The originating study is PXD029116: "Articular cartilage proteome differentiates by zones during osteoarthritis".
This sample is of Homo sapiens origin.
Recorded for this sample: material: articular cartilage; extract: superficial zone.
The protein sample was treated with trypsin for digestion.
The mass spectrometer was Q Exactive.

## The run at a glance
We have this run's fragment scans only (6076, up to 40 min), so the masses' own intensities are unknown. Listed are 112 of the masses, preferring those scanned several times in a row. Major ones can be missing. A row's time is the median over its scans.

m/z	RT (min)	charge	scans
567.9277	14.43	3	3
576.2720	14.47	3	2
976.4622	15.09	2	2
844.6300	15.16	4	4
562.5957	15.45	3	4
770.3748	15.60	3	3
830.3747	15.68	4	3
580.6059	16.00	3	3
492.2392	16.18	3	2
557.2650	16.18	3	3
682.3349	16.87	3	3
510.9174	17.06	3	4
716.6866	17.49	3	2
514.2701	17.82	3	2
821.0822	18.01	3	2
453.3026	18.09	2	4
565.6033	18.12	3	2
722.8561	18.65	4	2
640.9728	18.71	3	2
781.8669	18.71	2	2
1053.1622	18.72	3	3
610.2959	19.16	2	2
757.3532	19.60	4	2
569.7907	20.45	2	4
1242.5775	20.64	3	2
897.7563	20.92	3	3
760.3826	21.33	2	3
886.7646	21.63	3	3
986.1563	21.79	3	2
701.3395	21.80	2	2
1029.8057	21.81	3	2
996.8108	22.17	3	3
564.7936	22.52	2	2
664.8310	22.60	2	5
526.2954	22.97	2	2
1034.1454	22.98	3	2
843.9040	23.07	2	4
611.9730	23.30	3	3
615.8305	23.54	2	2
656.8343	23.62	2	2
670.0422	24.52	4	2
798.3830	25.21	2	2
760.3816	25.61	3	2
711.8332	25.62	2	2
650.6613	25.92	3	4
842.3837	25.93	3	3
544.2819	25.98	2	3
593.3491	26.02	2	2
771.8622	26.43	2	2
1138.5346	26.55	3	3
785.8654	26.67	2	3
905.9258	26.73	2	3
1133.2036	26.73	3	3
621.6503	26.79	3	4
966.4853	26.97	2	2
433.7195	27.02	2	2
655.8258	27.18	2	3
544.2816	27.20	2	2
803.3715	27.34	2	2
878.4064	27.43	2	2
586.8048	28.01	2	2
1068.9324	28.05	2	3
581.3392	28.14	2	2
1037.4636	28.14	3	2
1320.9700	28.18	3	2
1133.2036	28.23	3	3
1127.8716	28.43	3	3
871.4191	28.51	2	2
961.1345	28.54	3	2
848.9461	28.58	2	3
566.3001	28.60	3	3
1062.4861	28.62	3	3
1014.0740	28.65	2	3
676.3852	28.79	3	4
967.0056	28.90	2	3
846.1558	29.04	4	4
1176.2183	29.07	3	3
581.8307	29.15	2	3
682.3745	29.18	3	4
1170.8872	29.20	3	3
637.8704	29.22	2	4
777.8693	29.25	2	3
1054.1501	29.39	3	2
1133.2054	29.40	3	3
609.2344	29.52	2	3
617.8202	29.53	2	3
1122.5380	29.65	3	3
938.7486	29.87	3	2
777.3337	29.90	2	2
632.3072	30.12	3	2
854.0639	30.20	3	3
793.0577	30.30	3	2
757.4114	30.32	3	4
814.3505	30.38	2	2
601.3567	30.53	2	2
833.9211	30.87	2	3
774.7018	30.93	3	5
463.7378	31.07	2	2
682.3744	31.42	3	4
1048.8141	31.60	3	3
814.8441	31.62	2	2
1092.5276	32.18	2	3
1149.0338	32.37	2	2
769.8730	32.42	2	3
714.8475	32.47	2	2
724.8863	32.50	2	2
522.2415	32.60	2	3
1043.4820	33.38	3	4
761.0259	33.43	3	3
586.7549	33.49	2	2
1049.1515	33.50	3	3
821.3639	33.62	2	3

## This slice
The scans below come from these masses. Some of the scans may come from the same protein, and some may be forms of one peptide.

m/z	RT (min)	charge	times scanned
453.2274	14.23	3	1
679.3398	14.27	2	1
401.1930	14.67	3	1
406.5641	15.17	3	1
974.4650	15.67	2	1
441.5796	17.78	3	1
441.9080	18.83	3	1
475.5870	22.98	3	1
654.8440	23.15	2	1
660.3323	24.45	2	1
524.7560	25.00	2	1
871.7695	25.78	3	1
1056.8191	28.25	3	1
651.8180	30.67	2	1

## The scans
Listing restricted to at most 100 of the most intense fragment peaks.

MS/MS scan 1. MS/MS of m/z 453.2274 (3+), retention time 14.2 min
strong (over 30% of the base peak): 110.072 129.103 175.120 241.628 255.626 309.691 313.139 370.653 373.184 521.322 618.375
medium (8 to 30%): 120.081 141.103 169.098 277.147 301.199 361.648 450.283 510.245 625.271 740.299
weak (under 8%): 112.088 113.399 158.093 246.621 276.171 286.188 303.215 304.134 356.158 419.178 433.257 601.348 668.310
Marked peaks:
m/z 110.072: imm(H)
m/z 112.088: imm(R-NH3)
m/z 120.081: imm(F)
m/z 141.103: internal PA-CO
m/z 158.093: y_1-NH3
m/z 169.098: internal PA
m/z 175.120: y_1
m/z 246.621: b_4-H2O(2+)
m/z 255.626: b_4(2+)
m/z 276.171: internal FK
m/z 286.188: y_2-NH3
m/z 303.215: y_2
m/z 304.134: b_5-H2O(2+)
m/z 309.691: y_5(2+)
m/z 313.139: b_5(2+)
m/z 356.158: b_3-NH3
m/z 361.648: b_6-H2O(2+)
m/z 370.653: b_6(2+)
m/z 373.184: b_3
m/z 419.178: b_7(2+)
m/z 433.257: y_3-NH3
m/z 450.283: y_3
m/z 510.245: b_4
m/z 521.322: y_4
m/z 601.348: y_5-NH3
m/z 618.375: y_5
m/z 625.271: b_5
m/z 740.299: b_6
Best candidate: RTDHDDPAFKR (prob. 99%)

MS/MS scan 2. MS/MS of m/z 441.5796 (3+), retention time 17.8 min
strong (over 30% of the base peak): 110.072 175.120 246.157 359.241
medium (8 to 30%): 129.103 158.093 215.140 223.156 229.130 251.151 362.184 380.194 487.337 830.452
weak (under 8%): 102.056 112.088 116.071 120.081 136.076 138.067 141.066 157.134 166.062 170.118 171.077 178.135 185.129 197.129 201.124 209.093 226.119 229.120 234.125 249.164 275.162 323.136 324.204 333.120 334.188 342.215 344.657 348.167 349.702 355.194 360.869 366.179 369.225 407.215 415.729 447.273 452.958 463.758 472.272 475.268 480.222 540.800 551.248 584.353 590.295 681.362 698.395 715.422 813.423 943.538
Marked peaks:
m/z 102.056: a_1
m/z 110.072: imm(H)
m/z 112.088: imm(R-NH3)
m/z 157.134: internal LA-CO
m/z 158.093: y_1-NH3
m/z 175.120: y_1
m/z 185.129: internal LA
m/z 201.124: internal LD-CO
m/z 215.140: a_2
m/z 223.156: internal LH-CO
m/z 229.120: internal LD
m/z 229.130: y_2-NH3
m/z 246.157: y_2
m/z 251.151: internal LH
m/z 342.215: y_3-NH3
m/z 349.702: y_6-NH3(2+)
m/z 359.241: y_3
m/z 360.869: y_9(3+)
m/z 362.184: b_3-H2O
m/z 366.179: internal HLD
m/z 380.194: b_3
m/z 407.215: y_7-NH3(2+)
m/z 415.729: y_7(2+)
m/z 463.758: y_8-NH3(2+)
m/z 472.272: y_8(2+)
m/z 475.268: b_4-H2O
m/z 480.222: internal HLDN
m/z 487.337: y_4
m/z 540.800: y_9(2+)
m/z 584.353: y_5-NH3
m/z 590.295: b_5-H2O
m/z 698.395: y_6-NH3
m/z 715.422: y_6
m/z 813.423: y_7-NH3
m/z 830.452: y_7
m/z 943.538: y_8
Best candidate: ELHLDNNKLAR (prob. 99%)

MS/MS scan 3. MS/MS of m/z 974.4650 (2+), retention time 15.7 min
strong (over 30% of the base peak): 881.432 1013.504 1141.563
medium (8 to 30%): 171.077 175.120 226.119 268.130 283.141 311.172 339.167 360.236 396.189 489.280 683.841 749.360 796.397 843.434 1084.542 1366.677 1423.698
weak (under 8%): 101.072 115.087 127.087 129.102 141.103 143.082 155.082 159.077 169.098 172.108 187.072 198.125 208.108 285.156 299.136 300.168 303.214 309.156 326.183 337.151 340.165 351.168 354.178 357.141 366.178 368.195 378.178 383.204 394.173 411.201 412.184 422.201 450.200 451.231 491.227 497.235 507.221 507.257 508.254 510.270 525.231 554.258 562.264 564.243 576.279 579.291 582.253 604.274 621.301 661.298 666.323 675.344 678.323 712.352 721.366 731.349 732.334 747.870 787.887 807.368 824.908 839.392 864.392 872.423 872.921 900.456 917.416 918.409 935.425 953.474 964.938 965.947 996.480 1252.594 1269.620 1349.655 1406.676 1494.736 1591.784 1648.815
Marked peaks:
m/z 101.072: imm(Q)
m/z 159.077: a_2
m/z 175.120: y_1
m/z 187.072: b_2
m/z 226.119: internal AGP
m/z 283.141: internal GPQ
m/z 299.136: internal GPSG
m/z 303.214: y_2
m/z 309.156: internal GPPG
m/z 339.167: internal PGPS
m/z 340.165: internal GPQG
m/z 354.178: internal AGPQ
m/z 360.236: y_3
m/z 396.189: internal PGPSG
m/z 489.280: y_4
m/z 507.257: y_10(2+)
m/z 525.231: internal PGPSGE
m/z 675.344: y_6
m/z 872.423: y_19-H2O(2+)
m/z 872.921: y_19-NH3(2+)
m/z 881.432: y_19(2+)
m/z 917.416: b_11-H2O
m/z 935.425: b_11
m/z 965.947: prec-NH3(2+)
m/z 996.480: y_10-NH3
m/z 1013.504: y_10
Best candidate: GEPGSAGPQGPPGPSGEEGKR (prob. 80%); or GEPGASGPQGPPGPSGEEGKR (prob. 10%)

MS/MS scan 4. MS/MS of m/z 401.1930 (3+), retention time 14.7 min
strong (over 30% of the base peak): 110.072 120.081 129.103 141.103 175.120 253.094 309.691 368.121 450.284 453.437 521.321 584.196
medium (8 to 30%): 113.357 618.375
Relative to scan 1, this peptide measures about 156.10 Da lighter. The peaks in common include scan 1's y_1, y_3, y_4, y_5 and y_5(2+). Moved by the same mass: that scan's b_6 to 584.196 (b_5 here).
Marked peaks:
m/z 110.072: imm(H)
m/z 120.081: imm(F)
m/z 175.120: y_1
m/z 253.094: internal DH
m/z 309.691: y_5(2+)
m/z 368.121: internal DHD
m/z 450.284: y_3
m/z 521.321: y_4
m/z 584.196: b_5
m/z 618.375: y_5
Best candidate: TDHDDPAFKR (prob. 90%)

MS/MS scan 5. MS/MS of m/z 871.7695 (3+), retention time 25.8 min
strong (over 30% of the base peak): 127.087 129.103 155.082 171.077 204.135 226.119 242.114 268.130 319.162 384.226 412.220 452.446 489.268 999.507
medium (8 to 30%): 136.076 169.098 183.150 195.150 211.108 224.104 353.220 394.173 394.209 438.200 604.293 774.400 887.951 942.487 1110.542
Marked peaks:
m/z 127.087: a_2
m/z 129.103: y_1-H2O
m/z 155.082: b_2
m/z 169.098: internal PA
m/z 171.077: internal P(ox)G
m/z 204.135: y_2
m/z 211.108: internal PP(ox)
m/z 224.104: b_3-H2O
m/z 226.119: internal GPA
m/z 242.114: b_3
m/z 268.130: internal P(ox)GP
m/z 319.162: y_3
m/z 384.226: a_5
m/z 394.209: b_5-H2O
m/z 412.220: b_5
m/z 438.200: internal P(ox)GPP(ox)G
m/z 489.268: y_5
m/z 604.293: y_6
m/z 774.400: y_8
m/z 887.951: y_19(2+)
m/z 942.487: y_10
m/z 999.507: y_11
m/z 1110.542: y_12-NH3
Best candidate: GPSGLP(ox)GSP(ox)GPP(ox)GPP(ox)GIQGPAGLDGLDGK (prob. 30%); or something else (prob. 70%)

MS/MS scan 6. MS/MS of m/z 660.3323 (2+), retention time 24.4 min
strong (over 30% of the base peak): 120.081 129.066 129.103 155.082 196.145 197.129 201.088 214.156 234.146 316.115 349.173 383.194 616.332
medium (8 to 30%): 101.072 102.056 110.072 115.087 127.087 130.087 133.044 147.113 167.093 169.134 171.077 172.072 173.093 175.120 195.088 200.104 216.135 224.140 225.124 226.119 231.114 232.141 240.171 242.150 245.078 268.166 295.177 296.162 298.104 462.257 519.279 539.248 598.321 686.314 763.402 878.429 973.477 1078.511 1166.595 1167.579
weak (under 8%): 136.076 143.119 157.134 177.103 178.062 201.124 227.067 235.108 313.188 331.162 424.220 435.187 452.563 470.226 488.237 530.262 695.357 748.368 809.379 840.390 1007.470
Marked peaks:
m/z 101.072: a_1
m/z 102.056: imm(E)
m/z 120.081: imm(F)
m/z 127.087: internal PG-CO
m/z 129.103: y_1-H2O
m/z 130.087: y_1-NH3
m/z 147.113: y_1
m/z 155.082: internal PG
m/z 173.093: internal AE-CO
m/z 201.088: internal AE
m/z 214.156: a_2
m/z 216.135: y_2-H2O
m/z 224.140: b_2-H2O
m/z 225.124: b_2-NH3
m/z 227.067: internal ED-H2O
m/z 234.146: y_2
m/z 242.150: b_2
m/z 245.078: internal ED
m/z 268.166: internal PGI
m/z 295.177: b_3-H2O
m/z 296.162: b_3-NH3
m/z 298.104: internal AED-H2O
m/z 313.188: b_3
m/z 316.115: internal AED
m/z 331.162: y_3-H2O
m/z 349.173: y_3
m/z 383.194: internal PGID
m/z 424.220: b_4-H2O
m/z 462.257: y_4
m/z 470.226: internal PGIDS
m/z 519.279: y_5
m/z 539.248: b_5-H2O
m/z 598.321: y_6-H2O
m/z 616.332: y_6
m/z 686.314: b_6-H2O
m/z 763.402: y_7
m/z 840.390: b_8-H2O
m/z 878.429: y_8
m/z 1007.470: y_9
m/z 1078.511: y_10
Best candidate: QIAEDFPGIDSK (prob. 99%)

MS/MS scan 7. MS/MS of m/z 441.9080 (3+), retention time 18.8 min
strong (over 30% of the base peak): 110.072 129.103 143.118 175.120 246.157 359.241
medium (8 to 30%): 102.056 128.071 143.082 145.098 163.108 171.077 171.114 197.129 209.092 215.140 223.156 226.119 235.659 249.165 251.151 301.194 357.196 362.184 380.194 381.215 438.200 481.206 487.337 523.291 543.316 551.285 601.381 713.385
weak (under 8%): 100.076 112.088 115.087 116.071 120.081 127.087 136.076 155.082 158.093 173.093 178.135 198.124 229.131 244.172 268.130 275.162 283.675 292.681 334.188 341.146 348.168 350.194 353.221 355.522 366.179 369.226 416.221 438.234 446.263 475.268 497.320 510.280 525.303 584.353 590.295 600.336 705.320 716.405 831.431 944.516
Relative to scan 2, this peptide measures about 0.99 Da heavier. The peaks in common include that scan's b_3, y_1, y_2, y_3 and y_4. Shifted by that mass, divided by the ion's charge: scan 2's y_6 to 716.405, y_7 to 831.431, y_7(2+) to 416.221, y_8 to 944.516.
Marked peaks:
m/z 102.056: a_1
m/z 110.072: imm(H)
m/z 112.088: imm(R-NH3)
m/z 158.093: y_1-NH3
m/z 175.120: y_1
m/z 215.140: a_2
m/z 223.156: internal LH-CO
m/z 229.131: y_2-NH3
m/z 235.659: y_4-NH3(2+)
m/z 244.172: y_4(2+)
m/z 246.157: y_2
m/z 251.151: internal LH
m/z 292.681: y_5-NH3(2+)
m/z 301.194: y_5(2+)
m/z 350.194: y_6-NH3(2+)
m/z 359.241: y_3
m/z 362.184: b_3-H2O
m/z 366.179: internal HLD
m/z 380.194: b_3
m/z 416.221: y_7(2+)
m/z 475.268: b_4-H2O
m/z 481.206: internal HLDN(deam)
m/z 487.337: y_4
m/z 584.353: y_5-NH3
m/z 590.295: b_5-H2O
m/z 601.381: y_5
m/z 705.320: b_6-H2O
m/z 716.405: y_6
m/z 831.431: y_7
m/z 944.516: y_8
Best candidate: ELHLDN(deam)NKLAR (prob. 99%)

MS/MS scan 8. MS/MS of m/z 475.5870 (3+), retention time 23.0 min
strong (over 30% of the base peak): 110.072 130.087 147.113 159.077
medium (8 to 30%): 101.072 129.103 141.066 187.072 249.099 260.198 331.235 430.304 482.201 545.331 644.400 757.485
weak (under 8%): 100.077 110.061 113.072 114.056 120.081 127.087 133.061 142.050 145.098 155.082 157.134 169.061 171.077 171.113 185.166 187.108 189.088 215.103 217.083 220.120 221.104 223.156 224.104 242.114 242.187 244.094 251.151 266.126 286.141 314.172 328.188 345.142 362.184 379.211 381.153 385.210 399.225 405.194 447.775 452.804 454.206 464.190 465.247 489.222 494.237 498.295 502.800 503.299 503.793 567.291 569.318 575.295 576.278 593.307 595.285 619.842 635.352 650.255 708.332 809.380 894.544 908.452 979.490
Marked peaks:
m/z 101.072: imm(Q)
m/z 110.072: imm(H)
m/z 129.103: y_1-H2O
m/z 130.087: y_1-NH3
m/z 147.113: y_1
m/z 159.077: a_2
m/z 169.061: b_2-H2O
m/z 171.113: internal VA
m/z 187.072: b_2
m/z 187.108: internal VD-CO
m/z 189.088: internal TD-CO
m/z 215.103: internal VD
m/z 217.083: internal TD
m/z 223.156: internal HI-CO
m/z 242.187: y_2-H2O
m/z 244.094: internal DQ
m/z 251.151: internal HI
m/z 260.198: y_2
m/z 266.126: internal QH
m/z 286.141: internal DVA
m/z 314.172: internal VDV
m/z 328.188: internal IVD
m/z 331.235: y_3
m/z 345.142: internal TDQ
m/z 379.211: internal QHI
m/z 381.153: internal DQH
m/z 385.210: internal VDVA
m/z 399.225: internal DVAL
m/z 430.304: y_4
m/z 447.775: y_8(2+)
m/z 465.247: internal HIVD
m/z 482.201: internal TDQH
m/z 489.222: b_9-H2O(2+)
m/z 494.237: internal DQHI
m/z 502.800: y_9-H2O(2+)
m/z 503.299: y_9-H2O(2+)+i
m/z 545.331: y_5
m/z 569.318: y_10(2+)
m/z 619.842: y_11(2+)
m/z 644.400: y_6
m/z 650.255: b_6-H2O
m/z 757.485: y_7
m/z 894.544: y_8
Best candidate: DATDQHIVDVALK (prob. 99%)

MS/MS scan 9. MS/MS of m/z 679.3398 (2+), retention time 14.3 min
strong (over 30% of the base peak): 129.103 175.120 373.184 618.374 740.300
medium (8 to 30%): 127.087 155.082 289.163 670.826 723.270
Same neutral mass as scan 1, in a different charge state and at about the same time. The peaks in common include scan 1's b_3, b_6, y_1 and y_5.
Marked peaks:
m/z 175.120: y_1
m/z 373.184: b_3
m/z 618.374: y_5
m/z 670.826: prec-NH3(2+)
m/z 723.270: b_6-NH3
m/z 740.300: b_6
Best candidate: RTDHDDPAFKR (prob. 90%)

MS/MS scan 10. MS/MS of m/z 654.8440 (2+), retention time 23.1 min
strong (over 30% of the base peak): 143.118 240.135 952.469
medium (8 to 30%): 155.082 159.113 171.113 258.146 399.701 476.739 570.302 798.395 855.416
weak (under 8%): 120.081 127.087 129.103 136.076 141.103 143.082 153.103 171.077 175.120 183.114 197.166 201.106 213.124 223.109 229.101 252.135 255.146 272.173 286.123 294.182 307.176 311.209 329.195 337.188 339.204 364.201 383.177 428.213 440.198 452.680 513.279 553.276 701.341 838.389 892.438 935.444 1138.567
Marked peaks:
m/z 127.087: internal PG-CO
m/z 143.118: a_2
m/z 153.103: b_2-H2O
m/z 155.082: internal PG
m/z 171.113: b_2
m/z 175.120: y_1
m/z 201.106: internal PM-CO
m/z 229.101: internal PM
m/z 240.135: b_3-H2O
m/z 252.135: internal PGP
m/z 255.146: y_2-NH3
m/z 258.146: b_3
m/z 272.173: y_2
m/z 286.123: internal GPM
m/z 329.195: y_3
m/z 339.204: b_4-H2O
m/z 383.177: internal PGPM
m/z 399.701: y_8(2+)
m/z 428.213: y_9(2+)
m/z 440.198: internal PGPMG
m/z 476.739: y_10(2+)
m/z 513.279: y_5
m/z 553.276: y_6-NH3
m/z 570.302: y_6
m/z 701.341: y_7
m/z 798.395: y_8
m/z 838.389: y_9-NH3
m/z 855.416: y_9
m/z 935.444: y_10-NH3
m/z 952.469: y_10
m/z 1138.567: y_12
Best candidate: GISVPGPMGPSGPR (prob. 99%)

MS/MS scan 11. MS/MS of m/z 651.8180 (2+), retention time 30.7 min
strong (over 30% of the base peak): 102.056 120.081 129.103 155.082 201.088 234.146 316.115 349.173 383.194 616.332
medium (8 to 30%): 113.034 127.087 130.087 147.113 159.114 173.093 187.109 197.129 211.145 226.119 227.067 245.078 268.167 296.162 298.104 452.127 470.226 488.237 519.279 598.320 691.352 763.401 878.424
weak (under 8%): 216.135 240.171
Compared with scan 6, this peptide measures about 17.03 Da lighter. Recurring here: scan 6's y_1, y_2, y_3, y_5, y_6, y_7 and y_8. Moved by the same mass: scan 6's b_3 to 296.162.
Marked peaks:
m/z 102.056: imm(E)
m/z 120.081: imm(F)
m/z 127.087: internal PG-CO
m/z 129.103: y_1-H2O
m/z 130.087: y_1-NH3
m/z 147.113: y_1
m/z 155.082: internal PG
m/z 173.093: internal AE-CO
m/z 197.129: a_2
m/z 201.088: internal AE
m/z 216.135: y_2-H2O
m/z 227.067: internal ED-H2O
m/z 234.146: y_2
m/z 245.078: internal ED
m/z 268.167: a_3
m/z 296.162: b_3
m/z 298.104: internal AED-H2O
m/z 316.115: internal AED
m/z 349.173: y_3
m/z 383.194: internal PGID
m/z 470.226: internal PGIDS
m/z 519.279: y_5
m/z 598.320: y_6-H2O
m/z 616.332: y_6
m/z 763.401: y_7
m/z 878.424: y_8
Best candidate: (pyro)-QIAEDFPGIDSK (prob. 99%)

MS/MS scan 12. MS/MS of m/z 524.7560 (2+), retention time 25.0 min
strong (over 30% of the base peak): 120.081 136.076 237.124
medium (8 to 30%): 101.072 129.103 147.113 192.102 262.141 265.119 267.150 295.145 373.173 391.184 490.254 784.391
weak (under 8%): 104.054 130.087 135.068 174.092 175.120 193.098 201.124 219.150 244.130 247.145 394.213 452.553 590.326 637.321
Marked peaks:
m/z 120.081: imm(F)
m/z 129.103: y_1-H2O
m/z 130.087: y_1-NH3
m/z 136.076: imm(Y)
m/z 147.113: y_1
m/z 219.150: internal FV-CO
m/z 237.124: a_2
m/z 244.130: y_2-H2O
m/z 247.145: internal FV
m/z 262.141: y_2
m/z 265.119: b_2
m/z 267.150: internal FF-CO
m/z 295.145: internal FF
m/z 373.173: y_3-H2O
m/z 391.184: y_3
m/z 394.213: internal FFV
m/z 490.254: y_4
m/z 637.321: y_5
m/z 784.391: y_6
Best candidate: TYFFVEDK (prob. 99%)

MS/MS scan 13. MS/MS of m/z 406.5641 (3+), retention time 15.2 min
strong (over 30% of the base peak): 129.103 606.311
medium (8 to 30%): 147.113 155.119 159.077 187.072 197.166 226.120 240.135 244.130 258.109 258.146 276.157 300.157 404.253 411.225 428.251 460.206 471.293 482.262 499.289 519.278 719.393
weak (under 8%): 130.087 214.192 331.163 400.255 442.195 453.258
Marked peaks:
m/z 129.103: y_1-H2O
m/z 130.087: y_1-NH3
m/z 147.113: y_1
m/z 159.077: internal DA-CO
m/z 187.072: internal DA
m/z 214.192: a_2
m/z 244.130: internal DK
m/z 258.109: internal DAA
m/z 258.146: y_2-H2O
m/z 276.157: y_2
m/z 300.157: internal IDA
m/z 331.163: internal SDK
m/z 400.255: a_4
m/z 404.253: y_3
m/z 411.225: b_4-NH3
m/z 428.251: b_4
m/z 460.206: internal SDKE
m/z 471.293: a_5
m/z 482.262: b_5-NH3
m/z 499.289: b_5
m/z 519.278: y_4
m/z 606.311: y_5
m/z 719.393: y_6
Best candidate: KIDAAISDKEK (prob. 98%)

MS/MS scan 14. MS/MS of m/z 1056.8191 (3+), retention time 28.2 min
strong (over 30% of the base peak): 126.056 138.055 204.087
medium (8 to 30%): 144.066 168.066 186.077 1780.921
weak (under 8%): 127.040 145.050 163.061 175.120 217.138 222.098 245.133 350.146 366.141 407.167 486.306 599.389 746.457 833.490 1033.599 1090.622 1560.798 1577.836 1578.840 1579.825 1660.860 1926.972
Marked peaks:
m/z 138.055: oxonium HexNAc fragment
m/z 144.066: oxonium HexNAc fragment
m/z 168.066: oxonium HexNAc-2H2O
m/z 175.120: y_1
m/z 186.077: oxonium HexNAc-H2O
m/z 204.087: oxonium HexNAc
m/z 217.138: a_2
m/z 245.133: b_2
m/z 366.141: oxonium HexHexNAc
m/z 486.306: y_4
m/z 599.389: y_5
m/z 746.457: y_6
m/z 833.490: y_7
m/z 1033.599: y_9
m/z 1090.622: y_10
m/z 1577.836: Y0
m/z 1578.840: Y0+i
m/z 1780.921: Y1
m/z 1926.972: Y1+Fuc
Best candidate: MIENGSLSFLPTLR, glycosylated (about 1591 Da of glycan, composition uncertain) (prob. 90%)

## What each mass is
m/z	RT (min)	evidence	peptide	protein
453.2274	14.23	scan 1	RTDHDDPAFKR	CILP2
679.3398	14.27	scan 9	RTDHDDPAFKR	CILP2
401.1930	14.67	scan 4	TDHDDPAFKR	CILP2
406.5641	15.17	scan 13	KIDAAISDKEK	MMP3
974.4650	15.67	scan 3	GEPGSAGPQGPPGPSGEEGKR (uncertain)	COL1A2, if the peptide is right
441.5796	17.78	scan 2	ELHLDNNKLAR	BGN
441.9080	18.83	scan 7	ELHLDN(deam)NKLAR	BGN
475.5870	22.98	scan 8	DATDQHIVDVALK	COL9A2
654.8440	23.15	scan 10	GISVPGPMGPSGPR	COL1A1
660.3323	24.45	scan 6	QIAEDFPGIDSK	MMP3
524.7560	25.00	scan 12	TYFFVEDK	MMP3
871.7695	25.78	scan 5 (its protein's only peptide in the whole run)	GPSGLP(ox)GSP(ox)GPP(ox)GPP(ox)GIQGPAGLDGLDGK (only a guess)	COL16A1, if the peptide is right (rests on one peptide)
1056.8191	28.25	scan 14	MIENGSLSFLPTLR plus an N-glycan near 1591 Da; its composition is open	BGN
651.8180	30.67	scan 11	(pyro)-QIAEDFPGIDSK	MMP3

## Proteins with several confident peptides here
- Scans 1, 4 and 9: 2 peptides of Cartilage intermediate layer protein 2 (CILP2, Q8IUL8). These scans cover residues 846-856 of its 1156 residues.
- Scans 2, 7 and 14: 2 peptides of Biglycan (BGN, P21810). These scans cover residues 267-291 of its 368 residues.
- Scans 6, 11, 12 and 13: 3 peptides of Stromelysin-1 (MMP3, P08254). These scans cover residues 387-397, 400-407 and 425-436 of its 477 residues.